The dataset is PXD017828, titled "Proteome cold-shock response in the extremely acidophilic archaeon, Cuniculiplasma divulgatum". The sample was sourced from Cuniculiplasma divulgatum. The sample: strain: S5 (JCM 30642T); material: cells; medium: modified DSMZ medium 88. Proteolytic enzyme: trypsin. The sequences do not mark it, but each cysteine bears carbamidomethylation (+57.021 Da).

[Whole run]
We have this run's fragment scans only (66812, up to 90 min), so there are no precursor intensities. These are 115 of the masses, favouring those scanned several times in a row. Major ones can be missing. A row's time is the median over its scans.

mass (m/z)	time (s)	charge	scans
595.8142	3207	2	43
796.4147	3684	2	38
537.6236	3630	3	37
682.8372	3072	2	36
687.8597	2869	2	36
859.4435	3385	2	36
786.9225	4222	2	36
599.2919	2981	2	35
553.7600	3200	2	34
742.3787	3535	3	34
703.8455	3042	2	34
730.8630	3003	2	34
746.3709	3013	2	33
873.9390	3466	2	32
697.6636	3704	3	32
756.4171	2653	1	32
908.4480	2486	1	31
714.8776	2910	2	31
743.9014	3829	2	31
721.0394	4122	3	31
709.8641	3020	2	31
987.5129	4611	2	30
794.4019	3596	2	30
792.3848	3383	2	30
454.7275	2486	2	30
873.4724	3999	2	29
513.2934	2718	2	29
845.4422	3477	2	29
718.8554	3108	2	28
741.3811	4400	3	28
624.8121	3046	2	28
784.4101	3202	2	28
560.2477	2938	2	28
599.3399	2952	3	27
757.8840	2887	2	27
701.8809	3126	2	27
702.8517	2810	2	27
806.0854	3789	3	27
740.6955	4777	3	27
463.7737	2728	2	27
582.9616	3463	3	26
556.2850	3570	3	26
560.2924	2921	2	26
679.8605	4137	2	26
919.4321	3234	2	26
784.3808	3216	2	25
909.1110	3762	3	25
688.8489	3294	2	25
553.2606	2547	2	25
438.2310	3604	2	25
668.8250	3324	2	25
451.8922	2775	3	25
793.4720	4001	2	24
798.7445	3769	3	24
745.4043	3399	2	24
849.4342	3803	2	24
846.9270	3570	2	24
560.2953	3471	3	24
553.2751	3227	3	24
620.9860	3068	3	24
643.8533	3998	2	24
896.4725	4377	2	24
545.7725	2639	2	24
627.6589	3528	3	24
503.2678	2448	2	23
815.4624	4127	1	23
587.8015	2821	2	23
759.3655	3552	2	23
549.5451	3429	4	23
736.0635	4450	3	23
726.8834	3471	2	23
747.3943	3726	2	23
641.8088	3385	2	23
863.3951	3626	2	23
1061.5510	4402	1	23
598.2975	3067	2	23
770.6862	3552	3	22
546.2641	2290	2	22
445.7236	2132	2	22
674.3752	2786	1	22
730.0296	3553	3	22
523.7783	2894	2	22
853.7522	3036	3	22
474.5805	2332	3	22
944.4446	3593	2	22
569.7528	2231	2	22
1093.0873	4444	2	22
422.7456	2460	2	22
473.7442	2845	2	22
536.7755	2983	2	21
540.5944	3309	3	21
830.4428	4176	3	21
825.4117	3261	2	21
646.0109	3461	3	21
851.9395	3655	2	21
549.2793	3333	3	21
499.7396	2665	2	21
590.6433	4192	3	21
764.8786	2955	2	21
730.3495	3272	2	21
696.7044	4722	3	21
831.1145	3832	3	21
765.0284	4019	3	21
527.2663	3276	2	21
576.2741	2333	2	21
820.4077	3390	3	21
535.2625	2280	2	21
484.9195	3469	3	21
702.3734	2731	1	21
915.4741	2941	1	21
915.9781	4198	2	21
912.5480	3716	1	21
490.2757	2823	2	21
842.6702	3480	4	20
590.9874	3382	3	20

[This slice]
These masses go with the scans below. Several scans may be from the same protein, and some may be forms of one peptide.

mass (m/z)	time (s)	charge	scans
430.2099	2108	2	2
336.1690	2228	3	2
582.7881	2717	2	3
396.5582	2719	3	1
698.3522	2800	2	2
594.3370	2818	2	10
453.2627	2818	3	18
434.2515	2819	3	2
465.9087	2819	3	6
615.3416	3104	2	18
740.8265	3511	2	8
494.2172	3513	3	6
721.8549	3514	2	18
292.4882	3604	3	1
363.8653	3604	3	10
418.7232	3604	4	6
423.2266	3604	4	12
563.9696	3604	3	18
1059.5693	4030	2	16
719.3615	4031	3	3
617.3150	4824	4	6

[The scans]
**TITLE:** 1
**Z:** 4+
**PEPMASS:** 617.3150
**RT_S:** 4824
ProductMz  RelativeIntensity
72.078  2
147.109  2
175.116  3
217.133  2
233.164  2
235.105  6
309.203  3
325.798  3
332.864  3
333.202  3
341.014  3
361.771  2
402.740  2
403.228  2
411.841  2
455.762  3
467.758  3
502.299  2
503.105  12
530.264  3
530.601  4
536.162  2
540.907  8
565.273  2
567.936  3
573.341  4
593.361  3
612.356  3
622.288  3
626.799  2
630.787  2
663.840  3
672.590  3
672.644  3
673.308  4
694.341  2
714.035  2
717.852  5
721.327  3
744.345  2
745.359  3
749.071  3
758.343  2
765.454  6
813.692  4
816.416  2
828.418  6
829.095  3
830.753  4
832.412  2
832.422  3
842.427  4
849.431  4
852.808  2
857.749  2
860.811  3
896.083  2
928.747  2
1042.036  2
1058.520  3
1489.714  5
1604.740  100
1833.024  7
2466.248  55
Peptide candidates:
* APNDFNLKDFNVGGYIQAVLDR, probability 60%
* none of these, probability 40%
Source protein: Glycogen phosphorylase, muscle form (PYGM, P00489, Oryctolagus cuniculus), a common contaminant, if the peptide is right
Labelled peaks:
175.116,y(1)
403.228,y(3)
502.299,y(4)
573.341,y(5)
1489.714,b(14)
745.359,b(14)(2+)
2466.248,parent

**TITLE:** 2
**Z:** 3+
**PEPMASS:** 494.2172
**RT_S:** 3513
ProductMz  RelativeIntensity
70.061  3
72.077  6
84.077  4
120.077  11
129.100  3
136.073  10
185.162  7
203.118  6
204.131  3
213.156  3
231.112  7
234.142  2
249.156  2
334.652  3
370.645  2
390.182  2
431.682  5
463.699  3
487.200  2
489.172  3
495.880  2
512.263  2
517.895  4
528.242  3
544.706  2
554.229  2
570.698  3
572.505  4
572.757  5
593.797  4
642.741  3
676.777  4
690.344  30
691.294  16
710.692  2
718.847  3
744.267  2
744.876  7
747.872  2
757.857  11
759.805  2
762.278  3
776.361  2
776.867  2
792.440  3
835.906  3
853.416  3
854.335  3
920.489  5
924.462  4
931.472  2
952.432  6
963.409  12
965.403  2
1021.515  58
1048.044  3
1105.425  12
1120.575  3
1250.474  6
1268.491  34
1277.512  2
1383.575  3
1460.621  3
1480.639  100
Peptide candidates: unidentified

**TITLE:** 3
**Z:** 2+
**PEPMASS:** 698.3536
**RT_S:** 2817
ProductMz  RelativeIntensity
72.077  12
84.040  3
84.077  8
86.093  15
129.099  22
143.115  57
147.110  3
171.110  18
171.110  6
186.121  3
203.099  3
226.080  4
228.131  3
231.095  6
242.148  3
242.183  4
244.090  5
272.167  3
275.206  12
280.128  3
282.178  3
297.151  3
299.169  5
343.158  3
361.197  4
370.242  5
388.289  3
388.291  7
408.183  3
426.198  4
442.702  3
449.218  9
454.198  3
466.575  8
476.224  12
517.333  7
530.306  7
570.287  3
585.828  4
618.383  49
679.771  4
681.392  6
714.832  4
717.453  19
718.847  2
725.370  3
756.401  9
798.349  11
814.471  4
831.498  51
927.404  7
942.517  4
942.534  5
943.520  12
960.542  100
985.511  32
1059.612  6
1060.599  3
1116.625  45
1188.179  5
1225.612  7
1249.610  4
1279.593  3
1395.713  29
Peptide candidates: none found

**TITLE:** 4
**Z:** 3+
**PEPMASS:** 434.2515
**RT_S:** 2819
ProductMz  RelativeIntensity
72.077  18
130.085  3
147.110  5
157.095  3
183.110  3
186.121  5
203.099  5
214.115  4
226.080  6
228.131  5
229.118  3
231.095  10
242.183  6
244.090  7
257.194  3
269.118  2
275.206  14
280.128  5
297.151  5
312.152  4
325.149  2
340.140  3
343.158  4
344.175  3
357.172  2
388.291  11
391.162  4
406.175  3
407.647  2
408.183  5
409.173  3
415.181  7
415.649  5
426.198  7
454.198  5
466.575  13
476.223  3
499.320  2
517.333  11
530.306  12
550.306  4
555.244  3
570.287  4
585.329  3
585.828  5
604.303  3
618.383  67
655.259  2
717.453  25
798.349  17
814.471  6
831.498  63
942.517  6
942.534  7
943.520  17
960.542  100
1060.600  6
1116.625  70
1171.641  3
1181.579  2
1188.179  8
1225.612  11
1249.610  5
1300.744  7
Peptide candidates:
* LAGVENVTELKK, probability 99%
Source protein: Glycogen phosphorylase, muscle form (PYGM, P00489, Oryctolagus cuniculus), a common contaminant
Labelled peaks:
147.110,y(1)
275.206,y(2)
388.291,y(3)
517.333,y(4)
618.383,y(5)
717.453,y(6)
831.498,y(7)
960.542,y(8)
530.306,y(9)(2+)
1116.625,y(10)
130.085,y(1)-NH3
499.320,y(4)-H2O
814.471,y(7)-NH3
942.517,y(8)-H2O
943.520,y(8)-NH3
550.306,y(10)-NH3(2+)
585.329,y(11)-H2O(2+)
585.828,y(11)-NH3(2+)
1300.744,parent
229.118,internal-VE
325.149,internal-VEN-H2O
343.158,internal-VEN

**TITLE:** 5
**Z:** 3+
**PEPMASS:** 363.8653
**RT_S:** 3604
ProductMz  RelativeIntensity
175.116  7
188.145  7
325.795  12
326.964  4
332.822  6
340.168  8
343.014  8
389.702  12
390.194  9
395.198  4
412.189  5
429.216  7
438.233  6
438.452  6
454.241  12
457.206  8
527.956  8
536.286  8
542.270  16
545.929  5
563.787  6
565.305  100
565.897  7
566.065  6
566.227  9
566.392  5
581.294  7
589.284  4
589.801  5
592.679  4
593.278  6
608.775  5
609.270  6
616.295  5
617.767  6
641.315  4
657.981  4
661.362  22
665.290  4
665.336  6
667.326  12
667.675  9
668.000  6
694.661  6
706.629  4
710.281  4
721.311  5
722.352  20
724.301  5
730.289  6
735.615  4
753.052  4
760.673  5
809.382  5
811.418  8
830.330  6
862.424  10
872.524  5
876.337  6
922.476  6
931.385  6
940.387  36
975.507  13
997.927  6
Peptide candidates:
* TLPVHFYGR, probability 90%
Source protein: Glycogen phosphorylase, muscle form (PYGM, P00489, Oryctolagus cuniculus), a common contaminant
Labelled peaks:
175.116,y(1)
395.198,y(3)
542.270,y(4)
340.168,y(5)(2+)
389.702,y(6)(2+)
438.233,y(7)(2+)

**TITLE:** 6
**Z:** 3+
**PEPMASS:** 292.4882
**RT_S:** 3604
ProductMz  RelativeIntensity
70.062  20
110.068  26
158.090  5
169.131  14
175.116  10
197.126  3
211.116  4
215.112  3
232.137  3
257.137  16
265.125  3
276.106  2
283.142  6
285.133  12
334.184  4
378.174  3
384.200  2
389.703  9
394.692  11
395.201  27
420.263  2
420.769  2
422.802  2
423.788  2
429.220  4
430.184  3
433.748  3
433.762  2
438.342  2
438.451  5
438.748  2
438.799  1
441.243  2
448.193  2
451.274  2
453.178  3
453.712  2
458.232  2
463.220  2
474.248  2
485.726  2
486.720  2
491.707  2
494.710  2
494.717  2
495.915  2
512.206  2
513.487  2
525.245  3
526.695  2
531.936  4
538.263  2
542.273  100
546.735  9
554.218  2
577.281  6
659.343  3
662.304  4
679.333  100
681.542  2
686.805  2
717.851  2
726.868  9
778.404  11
Relative to scan 5, this peptide measures about 214.13 Da lighter. Recurring here: scan 5's y(1), y(3), y(4) and y(6)(2+).
Peptide candidates:
* PVHFYGR, probability 99%
Source protein: Glycogen phosphorylase, muscle form (PYGM, P00489, Oryctolagus cuniculus), a common contaminant
Labelled peaks:
175.116,y(1)
232.137,y(2)
395.201,y(3)
542.273,y(4)
679.333,y(5)
778.404,y(6)
389.703,y(6)(2+)
197.126,b(2)
334.184,b(3)
158.090,y(1)-NH3
215.112,y(2)-NH3
378.174,y(3)-NH3
525.245,y(4)-NH3
662.304,y(5)-NH3
169.131,a(2)
257.137,internal-HF-CO
285.133,internal-HF
384.200,internal-VHF
448.193,internal-HFY
110.068,H immonium

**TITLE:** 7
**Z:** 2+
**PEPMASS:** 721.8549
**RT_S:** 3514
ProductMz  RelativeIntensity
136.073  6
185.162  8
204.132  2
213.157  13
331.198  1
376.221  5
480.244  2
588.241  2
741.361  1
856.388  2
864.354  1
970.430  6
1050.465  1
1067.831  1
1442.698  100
Peptide candidates:
* VLYPNDNFFEGK, probability 99%
Source protein: Glycogen phosphorylase, muscle form (PYGM, P00489, Oryctolagus cuniculus), a common contaminant
Labelled peaks:
204.132,y(2)
480.244,y(4)
741.361,y(6)
856.388,y(7)
970.430,y(8)
213.157,b(2)
376.221,b(3)
1050.465,y(9)-NH3
185.162,a(2)
1442.698,parent
588.241,internal-PNDNF
136.073,Y immonium

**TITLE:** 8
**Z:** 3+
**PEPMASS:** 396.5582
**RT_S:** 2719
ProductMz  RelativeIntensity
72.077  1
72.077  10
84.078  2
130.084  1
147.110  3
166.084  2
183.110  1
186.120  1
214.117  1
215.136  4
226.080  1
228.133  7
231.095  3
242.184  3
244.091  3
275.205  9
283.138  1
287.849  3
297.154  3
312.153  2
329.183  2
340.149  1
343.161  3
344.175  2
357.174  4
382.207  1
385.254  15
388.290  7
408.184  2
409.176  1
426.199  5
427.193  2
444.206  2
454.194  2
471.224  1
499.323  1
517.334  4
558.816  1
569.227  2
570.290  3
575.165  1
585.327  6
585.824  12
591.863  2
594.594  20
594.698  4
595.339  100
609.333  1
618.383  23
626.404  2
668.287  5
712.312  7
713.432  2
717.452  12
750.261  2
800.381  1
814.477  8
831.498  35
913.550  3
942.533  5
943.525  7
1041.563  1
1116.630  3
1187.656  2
Against scan 4, this peptide measures about 113.08 Da lighter. The peaks in common include that scan's y(1), y(2), y(3), y(4), y(5), y(6), y(7) and y(10).
Peptide candidates:
* AGVENVTELKK, probability 99%
Source protein: Glycogen phosphorylase, muscle form (PYGM, P00489, Oryctolagus cuniculus), a common contaminant
Labelled peaks:
147.110,y(1)
275.205,y(2)
388.290,y(3)
517.334,y(4)
618.383,y(5)
717.452,y(6)
831.498,y(7)
1116.630,y(10)
558.816,y(10)(2+)
228.133,b(3)
357.174,b(4)
471.224,b(5)
570.290,b(6)
800.381,b(8)
1041.563,b(10)
130.084,y(1)-NH3
499.323,y(4)-H2O
814.477,y(7)-NH3
942.533,y(8)-H2O
943.525,y(8)-NH3
454.194,b(5)-NH3
329.183,a(4)
343.161,internal-VEN
444.206,internal-ENVT

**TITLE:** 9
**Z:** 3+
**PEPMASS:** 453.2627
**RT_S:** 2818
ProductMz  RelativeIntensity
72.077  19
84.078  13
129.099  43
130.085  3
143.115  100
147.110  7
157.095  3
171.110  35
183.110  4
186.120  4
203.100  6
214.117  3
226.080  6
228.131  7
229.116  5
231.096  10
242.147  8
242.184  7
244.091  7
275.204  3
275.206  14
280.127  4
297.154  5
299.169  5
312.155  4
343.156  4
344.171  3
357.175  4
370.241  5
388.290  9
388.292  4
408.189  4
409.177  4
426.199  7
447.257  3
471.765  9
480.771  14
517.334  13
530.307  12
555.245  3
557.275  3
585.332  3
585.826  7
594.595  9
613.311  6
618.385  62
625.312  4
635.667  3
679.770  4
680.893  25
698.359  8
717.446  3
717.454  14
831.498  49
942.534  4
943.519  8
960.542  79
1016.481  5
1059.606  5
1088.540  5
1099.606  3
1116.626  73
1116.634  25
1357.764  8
Compared with scan 4, the neutral mass is about 57.03 Da heavier. The peaks in common include that scan's y(3), y(4), y(5), y(6), y(7), y(8), y(9)(2+) and y(10).
Peptide candidates:
* GLAGVENVTELKK, probability 99%
Source protein: Glycogen phosphorylase, muscle form (PYGM, P00489, Oryctolagus cuniculus), a common contaminant
Labelled peaks:
275.206,y(2)
388.292,y(3)
517.334,y(4)
618.385,y(5)
717.454,y(6)
831.498,y(7)
960.542,y(8)
480.771,y(8)(2+)
1059.606,y(9)
530.307,y(9)(2+)
1116.626,y(10)
171.110,b(2)
242.147,b(3)
299.169,b(4)
130.085,y(1)-NH3
942.534,y(8)-H2O
943.519,y(8)-NH3
471.765,y(8)-H2O(2+)
1099.606,y(10)-NH3
585.332,y(11)-H2O(2+)
585.826,y(11)-NH3(2+)
143.115,a(2)
447.257,parent-H2O(3+)
1357.764,parent
214.117,internal-NV
229.116,internal-VE
231.096,internal-TE
244.091,internal-EN
357.175,internal-AGVE

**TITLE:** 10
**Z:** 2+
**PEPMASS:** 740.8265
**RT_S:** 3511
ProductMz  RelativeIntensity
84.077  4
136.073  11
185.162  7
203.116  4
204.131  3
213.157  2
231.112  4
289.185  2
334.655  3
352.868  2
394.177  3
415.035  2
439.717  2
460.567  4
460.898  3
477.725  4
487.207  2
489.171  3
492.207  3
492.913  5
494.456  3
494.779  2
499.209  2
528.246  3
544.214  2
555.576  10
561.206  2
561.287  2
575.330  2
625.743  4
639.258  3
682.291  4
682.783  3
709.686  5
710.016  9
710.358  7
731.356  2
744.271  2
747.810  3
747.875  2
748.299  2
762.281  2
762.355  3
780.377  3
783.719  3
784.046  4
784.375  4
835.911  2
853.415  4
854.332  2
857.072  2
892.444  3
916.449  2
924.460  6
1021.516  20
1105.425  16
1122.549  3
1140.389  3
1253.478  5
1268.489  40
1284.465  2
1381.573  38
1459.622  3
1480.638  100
Peptide candidates: unidentified

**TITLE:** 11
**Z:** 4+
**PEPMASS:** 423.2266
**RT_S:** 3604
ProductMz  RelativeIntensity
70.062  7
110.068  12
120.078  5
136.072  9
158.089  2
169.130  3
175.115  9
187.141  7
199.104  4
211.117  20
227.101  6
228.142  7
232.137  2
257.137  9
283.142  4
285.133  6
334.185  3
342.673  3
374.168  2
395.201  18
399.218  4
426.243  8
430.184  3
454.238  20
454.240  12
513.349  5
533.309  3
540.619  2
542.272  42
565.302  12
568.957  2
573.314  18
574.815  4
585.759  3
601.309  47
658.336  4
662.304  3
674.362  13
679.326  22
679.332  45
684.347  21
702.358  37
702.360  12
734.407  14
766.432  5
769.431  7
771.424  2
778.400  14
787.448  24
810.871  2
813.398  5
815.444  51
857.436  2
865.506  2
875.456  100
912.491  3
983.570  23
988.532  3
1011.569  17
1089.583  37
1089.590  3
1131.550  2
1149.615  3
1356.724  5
Compared with scan 6, the neutral mass is about 814.43 Da heavier. The peaks in common include that scan's y(2), y(3), y(4), y(5) and y(6). Moved by the same mass: that scan's b(2) to 1011.569 (b(9) here).
Peptide candidates:
* ARPEFTLPVHFYGR, probability 99%
Source protein: Glycogen phosphorylase, muscle form (PYGM, P00489, Oryctolagus cuniculus), a common contaminant
Labelled peaks:
232.137,y(2)
395.201,y(3)
542.272,y(4)
679.332,y(5)
778.400,y(6)
875.456,y(7)
988.532,y(8)
1089.583,y(9)
228.142,b(2)
454.240,b(4)
601.309,b(5)
702.358,b(6)
815.444,b(7)
912.491,b(8)
1011.569,b(9)
574.815,b(10)(2+)
158.089,y(1)-NH3
662.304,y(5)-NH3
211.117,b(2)-NH3
684.347,b(6)-H2O
342.673,b(6)-H2O(2+)
399.218,b(7)-H2O(2+)
426.243,a(4)
573.314,a(5)
674.362,a(6)
787.448,a(7)
983.570,a(9)
227.101,internal-PE
257.137,internal-HF-CO
285.133,internal-HF
334.185,internal-PVH
374.168,internal-PEF
120.078,F immonium

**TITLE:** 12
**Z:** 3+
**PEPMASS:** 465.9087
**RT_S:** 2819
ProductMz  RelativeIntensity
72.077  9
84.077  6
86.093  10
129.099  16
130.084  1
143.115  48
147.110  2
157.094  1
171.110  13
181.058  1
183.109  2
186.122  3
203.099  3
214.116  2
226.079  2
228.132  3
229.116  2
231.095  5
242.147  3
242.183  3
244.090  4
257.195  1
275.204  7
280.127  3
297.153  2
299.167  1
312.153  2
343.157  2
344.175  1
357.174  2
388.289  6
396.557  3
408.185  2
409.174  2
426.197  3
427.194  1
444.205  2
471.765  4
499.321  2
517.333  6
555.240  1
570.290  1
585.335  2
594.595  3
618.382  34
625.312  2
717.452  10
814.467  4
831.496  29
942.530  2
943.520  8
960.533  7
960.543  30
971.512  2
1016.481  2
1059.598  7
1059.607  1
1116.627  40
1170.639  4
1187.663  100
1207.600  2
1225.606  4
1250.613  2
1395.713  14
Compared with scan 9, the neutral mass is about 37.94 Da heavier. Shared peaks include scan 9's b(3), b(4), y(2), y(3), y(4), y(5), y(6) and y(7).
Peptide candidates:
* GLAGVENVTELKK plus a calcium ion in place of two protons (+37.947 Da), site not determined, probability 90%
Source protein: Glycogen phosphorylase, muscle form (PYGM, P00489, Oryctolagus cuniculus), a common contaminant
Labelled peaks:
147.110,y(1)
275.204,y(2)
388.289,y(3)
517.333,y(4)
618.382,y(5)
717.452,y(6)
831.496,y(7)
1225.606,y(11)
171.110,b(2)
242.147,b(3)
299.167,b(4)
625.312,b(12)(2+)
130.084,y(1)-NH3
257.195,y(2)-H2O
499.321,y(4)-H2O
814.467,y(7)-NH3
1207.600,y(11)-H2O
143.115,a(2)
1395.713,parent
228.132,internal-AGV
444.205,internal-NVTE

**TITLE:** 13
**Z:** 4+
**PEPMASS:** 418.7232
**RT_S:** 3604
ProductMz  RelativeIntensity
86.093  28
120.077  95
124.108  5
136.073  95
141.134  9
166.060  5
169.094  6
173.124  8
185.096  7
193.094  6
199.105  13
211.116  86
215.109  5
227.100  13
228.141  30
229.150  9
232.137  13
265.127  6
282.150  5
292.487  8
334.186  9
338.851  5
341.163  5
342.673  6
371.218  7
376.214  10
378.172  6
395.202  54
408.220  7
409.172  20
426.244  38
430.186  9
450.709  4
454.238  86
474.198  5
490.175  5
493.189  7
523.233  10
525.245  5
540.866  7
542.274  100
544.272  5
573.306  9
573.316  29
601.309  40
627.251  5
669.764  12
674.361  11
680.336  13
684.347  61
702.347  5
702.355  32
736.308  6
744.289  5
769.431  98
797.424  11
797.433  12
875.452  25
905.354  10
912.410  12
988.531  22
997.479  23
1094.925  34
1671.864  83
Compared with scan 11, this peptide measures about 18.01 Da lighter. Shared peaks include that scan's b(2), b(4), b(5), y(2), y(3), y(4), y(7) and y(8). Shifted by that mass: that scan's b(6) to 684.347, b(7) to 797.433.
Peptide candidates:
* ARPEFT(-18.01)LPVHFYGR, probability 85%
* none of these, probability 15%
Source protein: Glycogen phosphorylase, muscle form (PYGM, P00489, Oryctolagus cuniculus), a common contaminant
Labelled peaks:
232.137,y(2)
395.202,y(3)
542.274,y(4)
875.452,y(7)
292.487,y(7)(3+)
988.531,y(8)
228.141,b(2)
454.238,b(4)
601.309,b(5)
684.347,b(6)
342.673,b(6)(2+)
797.433,b(7)
215.109,y(2)-NH3
378.172,y(3)-NH3
525.245,y(4)-NH3
211.116,b(2)-NH3
426.244,a(4)
573.316,a(5)
769.431,a(7)
1671.864,parent
199.105,internal-PE-CO
227.100,internal-PE
334.186,internal-PVH
120.077,F immonium
136.073,Y immonium

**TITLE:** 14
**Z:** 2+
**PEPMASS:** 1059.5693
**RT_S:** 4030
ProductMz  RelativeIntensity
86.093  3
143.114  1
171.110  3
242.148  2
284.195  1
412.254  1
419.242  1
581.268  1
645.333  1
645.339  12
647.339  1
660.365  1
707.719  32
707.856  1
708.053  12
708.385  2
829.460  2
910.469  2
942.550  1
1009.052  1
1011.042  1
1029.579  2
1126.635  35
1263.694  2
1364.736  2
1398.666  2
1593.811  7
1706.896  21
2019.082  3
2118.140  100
Peptide candidates:
* VAIQLNDTHPSLAIPELMR, probability 99%
Source protein: Glycogen phosphorylase, muscle form (PYGM, P00489, Oryctolagus cuniculus), a common contaminant
Labelled peaks:
419.242,y(3)
645.339,y(5)
829.460,y(7)
942.550,y(8)
1029.579,y(9)
1126.635,y(10)
1263.694,y(11)
1364.736,y(12)
1593.811,y(14)
1706.896,y(15)
2019.082,y(18)
171.110,b(2)
284.195,b(3)
412.254,b(4)
2118.140,parent

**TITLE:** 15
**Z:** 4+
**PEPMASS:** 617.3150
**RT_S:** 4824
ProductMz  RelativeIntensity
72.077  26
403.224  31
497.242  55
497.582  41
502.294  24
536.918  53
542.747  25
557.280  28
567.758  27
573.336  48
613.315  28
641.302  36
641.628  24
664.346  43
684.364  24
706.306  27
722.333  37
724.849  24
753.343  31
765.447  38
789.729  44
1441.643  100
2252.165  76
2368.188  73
Peptide candidates:
* APNDFNLKDFNVGGYIQAVLDR, probability 60%
* none of these, probability 40%
Source protein: Glycogen phosphorylase, muscle form (PYGM, P00489, Oryctolagus cuniculus), a common contaminant, if the peptide is right
Labelled peaks:
403.224,y(3)
502.294,y(4)
573.336,y(5)
684.364,y(6)-NH3

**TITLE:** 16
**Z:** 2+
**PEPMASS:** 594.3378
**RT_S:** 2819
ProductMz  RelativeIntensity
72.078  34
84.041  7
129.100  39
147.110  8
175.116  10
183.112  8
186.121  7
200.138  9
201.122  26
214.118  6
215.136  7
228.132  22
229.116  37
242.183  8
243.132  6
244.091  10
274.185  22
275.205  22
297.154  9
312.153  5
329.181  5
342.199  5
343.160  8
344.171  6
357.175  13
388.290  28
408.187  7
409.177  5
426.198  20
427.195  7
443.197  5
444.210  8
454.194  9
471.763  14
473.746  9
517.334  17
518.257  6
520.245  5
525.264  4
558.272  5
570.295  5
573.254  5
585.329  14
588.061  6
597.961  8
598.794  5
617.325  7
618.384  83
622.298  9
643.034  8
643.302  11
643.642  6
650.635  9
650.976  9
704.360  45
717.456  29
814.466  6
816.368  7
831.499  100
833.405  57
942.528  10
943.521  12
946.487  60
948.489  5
The same neutral mass as scan 8, in a different charge state, but 2 min later. Shared peaks include that scan's b(6), y(1), y(2), y(3), y(4), y(5), y(6) and y(7).
Peptide candidates:
* AGVENVTELKK, probability 99%
Source protein: Glycogen phosphorylase, muscle form (PYGM, P00489, Oryctolagus cuniculus), a common contaminant
Labelled peaks:
147.110,y(1)
275.205,y(2)
388.290,y(3)
517.334,y(4)
618.384,y(5)
717.456,y(6)
831.499,y(7)
228.132,b(3)
357.175,b(4)
570.295,b(6)
814.466,y(7)-NH3
942.528,y(8)-H2O
943.521,y(8)-NH3
471.763,y(8)-H2O(2+)
454.194,b(5)-NH3
200.138,a(3)
329.181,a(4)
585.329,parent-H2O(2+)
343.160,internal-VEN
444.210,internal-ENVT

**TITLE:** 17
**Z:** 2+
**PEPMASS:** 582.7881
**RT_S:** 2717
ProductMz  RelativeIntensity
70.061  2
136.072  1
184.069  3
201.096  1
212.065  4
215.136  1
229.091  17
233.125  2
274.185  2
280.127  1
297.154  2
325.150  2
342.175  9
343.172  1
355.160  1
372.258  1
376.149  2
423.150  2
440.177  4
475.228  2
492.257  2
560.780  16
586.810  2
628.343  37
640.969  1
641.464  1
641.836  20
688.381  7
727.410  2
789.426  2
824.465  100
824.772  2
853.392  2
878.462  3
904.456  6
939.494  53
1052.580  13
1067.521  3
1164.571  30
Peptide candidates:
* PYDTPVPGYR, probability 90%
Source protein: Glycogen phosphorylase, muscle form (PYGM, P00489, Oryctolagus cuniculus), a common contaminant
Labelled peaks:
492.257,y(4)
688.381,y(6)
789.426,y(7)
904.456,y(8)
1067.521,y(9)
376.149,b(3)
475.228,y(4)-NH3
233.125,a(2)
1164.571,parent

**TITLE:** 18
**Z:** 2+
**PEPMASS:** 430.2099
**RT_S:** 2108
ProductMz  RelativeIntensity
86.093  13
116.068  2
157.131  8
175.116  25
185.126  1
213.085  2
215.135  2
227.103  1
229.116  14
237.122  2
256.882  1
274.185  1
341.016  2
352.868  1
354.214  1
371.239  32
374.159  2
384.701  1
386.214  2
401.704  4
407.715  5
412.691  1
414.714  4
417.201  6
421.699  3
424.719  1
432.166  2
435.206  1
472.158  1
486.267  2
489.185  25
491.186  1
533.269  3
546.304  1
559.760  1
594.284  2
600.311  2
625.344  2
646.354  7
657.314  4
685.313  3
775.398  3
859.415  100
Peptide candidates:
* GCRDPVR, probability 90%
Source protein: Glycogen phosphorylase, muscle form (PYGM, P00489, Oryctolagus cuniculus), a common contaminant
Labelled peaks:
175.116,y(1)
274.185,y(2)
371.239,y(3)
486.267,y(4)
401.704,y(6)(2+)
374.159,b(3)
489.185,b(4)
685.313,b(6)
354.214,y(3)-NH3
625.344,y(5)-NH3
472.158,b(4)-NH3
657.314,a(6)
421.699,parent-NH3(2+)
859.415,parent
432.166,internal-CRD

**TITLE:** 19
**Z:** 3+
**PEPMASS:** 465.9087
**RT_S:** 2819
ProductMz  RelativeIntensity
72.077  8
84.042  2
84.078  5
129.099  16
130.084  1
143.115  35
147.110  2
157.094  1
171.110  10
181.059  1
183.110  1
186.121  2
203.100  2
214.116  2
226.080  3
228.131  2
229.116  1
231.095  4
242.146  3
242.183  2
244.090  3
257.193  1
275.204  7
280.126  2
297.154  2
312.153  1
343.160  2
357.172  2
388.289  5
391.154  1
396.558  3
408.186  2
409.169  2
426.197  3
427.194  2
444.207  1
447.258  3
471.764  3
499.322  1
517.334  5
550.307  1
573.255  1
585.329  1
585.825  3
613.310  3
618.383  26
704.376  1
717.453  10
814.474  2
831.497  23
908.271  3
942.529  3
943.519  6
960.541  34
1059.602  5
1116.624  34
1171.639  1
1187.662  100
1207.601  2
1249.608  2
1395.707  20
Same neutral mass and time as scan 12, whose b(2), b(3), y(2), y(3), y(4), y(5), y(6) and y(7) are here too. So it is probably the same peptide, although on its own this scan gives no match.
Peptide candidates: no confident match

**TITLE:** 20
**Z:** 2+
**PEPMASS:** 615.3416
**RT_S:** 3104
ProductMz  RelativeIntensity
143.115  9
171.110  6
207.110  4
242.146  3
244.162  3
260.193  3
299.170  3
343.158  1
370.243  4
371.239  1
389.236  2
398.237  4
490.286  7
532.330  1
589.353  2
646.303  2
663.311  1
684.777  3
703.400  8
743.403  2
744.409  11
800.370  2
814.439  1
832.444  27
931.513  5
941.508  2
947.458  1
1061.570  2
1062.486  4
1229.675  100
Against scan 9, the neutral mass is about 128.10 Da lighter. Recurring here: that scan's b(2), b(3) and b(4). Shifted by that mass: scan 9's y(3) to 260.193 (y(2) here), y(4) to 389.236 (y(3) here), y(5) to 490.286 (y(4) here), y(6) to 589.353 (y(5) here), y(7) to 703.400 (y(6) here).
Peptide candidates:
* GLAGVENVTELK, probability 99%
Source protein: Glycogen phosphorylase, muscle form (PYGM, P00489, Oryctolagus cuniculus), a common contaminant
Labelled peaks:
260.193,y(2)
389.236,y(3)
490.286,y(4)
589.353,y(5)
703.400,y(6)
832.444,y(7)
931.513,y(8)
171.110,b(2)
242.146,b(3)
299.170,b(4)
398.237,b(5)
814.439,y(7)-H2O
143.115,a(2)
370.243,a(5)
1229.675,parent
343.158,internal-VEN

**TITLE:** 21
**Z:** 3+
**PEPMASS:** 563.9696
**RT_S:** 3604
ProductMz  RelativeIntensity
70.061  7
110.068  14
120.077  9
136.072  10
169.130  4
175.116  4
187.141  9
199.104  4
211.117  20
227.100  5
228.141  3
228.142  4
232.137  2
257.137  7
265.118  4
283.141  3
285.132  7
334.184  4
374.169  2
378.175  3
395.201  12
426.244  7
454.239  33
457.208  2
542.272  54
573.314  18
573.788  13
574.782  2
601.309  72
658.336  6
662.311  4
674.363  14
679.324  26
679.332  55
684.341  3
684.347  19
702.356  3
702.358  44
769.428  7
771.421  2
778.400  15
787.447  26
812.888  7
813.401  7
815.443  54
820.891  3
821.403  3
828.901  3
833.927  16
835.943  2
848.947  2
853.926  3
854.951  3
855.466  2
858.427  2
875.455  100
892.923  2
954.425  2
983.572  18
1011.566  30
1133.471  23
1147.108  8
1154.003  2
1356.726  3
The same neutral mass as scan 11, in a different charge state and at about the same time. Recurring here: scan 11's b(7), b(9), y(2), y(3), y(4), y(5), y(6) and y(7).
Peptide candidates:
* ARPEFTLPVHFYGR, probability 99%
Source protein: Glycogen phosphorylase, muscle form (PYGM, P00489, Oryctolagus cuniculus), a common contaminant
Labelled peaks:
175.116,y(1)
232.137,y(2)
395.201,y(3)
542.272,y(4)
679.332,y(5)
778.400,y(6)
875.455,y(7)
228.142,b(2)
454.239,b(4)
601.309,b(5)
702.356,b(6)
815.443,b(7)
1011.566,b(9)
378.175,y(3)-NH3
662.311,y(5)-NH3
858.427,y(7)-NH3
211.117,b(2)-NH3
684.347,b(6)-H2O
426.244,a(4)
573.314,a(5)
674.363,a(6)
787.447,a(7)
983.572,a(9)
334.184,internal-PVH
374.169,internal-PEF

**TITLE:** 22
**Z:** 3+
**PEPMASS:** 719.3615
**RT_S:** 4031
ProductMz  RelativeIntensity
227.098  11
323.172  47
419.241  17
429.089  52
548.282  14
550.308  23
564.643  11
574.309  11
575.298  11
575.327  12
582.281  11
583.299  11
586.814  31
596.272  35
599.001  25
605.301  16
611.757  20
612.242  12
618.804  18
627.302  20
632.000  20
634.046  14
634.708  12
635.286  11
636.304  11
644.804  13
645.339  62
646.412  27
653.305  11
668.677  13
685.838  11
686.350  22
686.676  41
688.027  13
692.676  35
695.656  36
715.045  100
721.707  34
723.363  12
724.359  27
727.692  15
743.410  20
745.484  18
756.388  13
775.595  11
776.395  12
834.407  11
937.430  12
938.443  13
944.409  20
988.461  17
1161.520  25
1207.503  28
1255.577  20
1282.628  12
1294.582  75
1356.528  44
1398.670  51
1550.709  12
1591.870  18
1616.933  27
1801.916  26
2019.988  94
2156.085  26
Peptide candidates: unidentified

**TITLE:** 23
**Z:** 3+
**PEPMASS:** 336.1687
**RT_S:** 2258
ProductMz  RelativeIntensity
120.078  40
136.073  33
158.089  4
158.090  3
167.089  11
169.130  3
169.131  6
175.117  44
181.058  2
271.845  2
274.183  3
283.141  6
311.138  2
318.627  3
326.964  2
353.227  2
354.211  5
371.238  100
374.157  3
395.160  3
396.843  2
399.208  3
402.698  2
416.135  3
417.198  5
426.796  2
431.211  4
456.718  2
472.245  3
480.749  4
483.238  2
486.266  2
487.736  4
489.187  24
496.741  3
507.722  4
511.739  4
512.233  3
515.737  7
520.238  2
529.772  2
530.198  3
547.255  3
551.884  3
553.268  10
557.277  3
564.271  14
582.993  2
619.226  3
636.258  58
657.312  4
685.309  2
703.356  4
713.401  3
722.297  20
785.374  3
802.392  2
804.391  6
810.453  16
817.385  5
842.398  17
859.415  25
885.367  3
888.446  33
Against scan 18, this peptide measures about 147.08 Da heavier. The peaks in common include that scan's y(1), y(2), y(3) and y(4). Shifted by that mass: scan 18's b(4) to 636.258 (b(5) here).
Peptide candidates:
* FGCRDPVR, probability 99%
Source protein: Glycogen phosphorylase, muscle form (PYGM, P00489, Oryctolagus cuniculus), a common contaminant
Labelled peaks:
175.117,y(1)
274.183,y(2)
371.238,y(3)
486.266,y(4)
802.392,y(6)
859.415,y(7)
636.258,b(5)
318.627,b(5)(2+)
158.090,y(1)-NH3
353.227,y(3)-H2O
354.211,y(3)-NH3
785.374,y(6)-NH3
842.398,y(7)-NH3
619.226,b(5)-NH3
374.157,internal-GCR
489.187,internal-GCRD
120.078,F immonium

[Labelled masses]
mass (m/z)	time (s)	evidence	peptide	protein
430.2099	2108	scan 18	GCRDPVR	PYGM of Oryctolagus cuniculus, a contaminant
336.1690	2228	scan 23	FGCRDPVR	PYGM of Oryctolagus cuniculus, a contaminant
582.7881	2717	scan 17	PYDTPVPGYR	PYGM of Oryctolagus cuniculus, a contaminant
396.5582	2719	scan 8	AGVENVTELKK	PYGM of Oryctolagus cuniculus, a contaminant
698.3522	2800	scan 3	unknown	-
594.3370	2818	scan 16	AGVENVTELKK	PYGM of Oryctolagus cuniculus, a contaminant
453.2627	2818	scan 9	GLAGVENVTELKK	PYGM of Oryctolagus cuniculus, a contaminant
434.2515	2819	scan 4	LAGVENVTELKK	PYGM of Oryctolagus cuniculus, a contaminant
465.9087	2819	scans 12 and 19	GLAGVENVTELKK with a calcium ion in place of two protons (+37.947 Da); the site is not settled	PYGM of Oryctolagus cuniculus, a contaminant
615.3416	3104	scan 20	GLAGVENVTELK	PYGM of Oryctolagus cuniculus, a contaminant
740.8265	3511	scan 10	unknown	-
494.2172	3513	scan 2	unknown	-
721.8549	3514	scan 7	VLYPNDNFFEGK	PYGM of Oryctolagus cuniculus, a contaminant
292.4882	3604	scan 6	PVHFYGR	PYGM of Oryctolagus cuniculus, a contaminant
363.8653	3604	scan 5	TLPVHFYGR	PYGM of Oryctolagus cuniculus, a contaminant
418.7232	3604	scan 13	ARPEFT(-18.01)LPVHFYGR	PYGM of Oryctolagus cuniculus, a contaminant
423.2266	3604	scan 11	ARPEFTLPVHFYGR	PYGM of Oryctolagus cuniculus, a contaminant
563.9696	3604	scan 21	ARPEFTLPVHFYGR	PYGM of Oryctolagus cuniculus, a contaminant
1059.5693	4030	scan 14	VAIQLNDTHPSLAIPELMR	PYGM of Oryctolagus cuniculus, a contaminant
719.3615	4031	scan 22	unknown	-
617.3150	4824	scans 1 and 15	APNDFNLKDFNVGGYIQAVLDR (uncertain)	PYGM of Oryctolagus cuniculus, a contaminant, if the peptide is right

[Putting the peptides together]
- Scans 4, 5, 6, 7, 8, 9, 11, 12, 13, 14, 16, 17, 18, 20, 21 and 23: 12 peptides of Glycogen phosphorylase, muscle form (PYGM, P00489, Oryctolagus cuniculus), a common contaminant. These scans cover residues 18-30, 193-206, 226-235, 279-290, 317-324 and 334-352 of its 843 residues. Scans 1 and 15 may belong here too.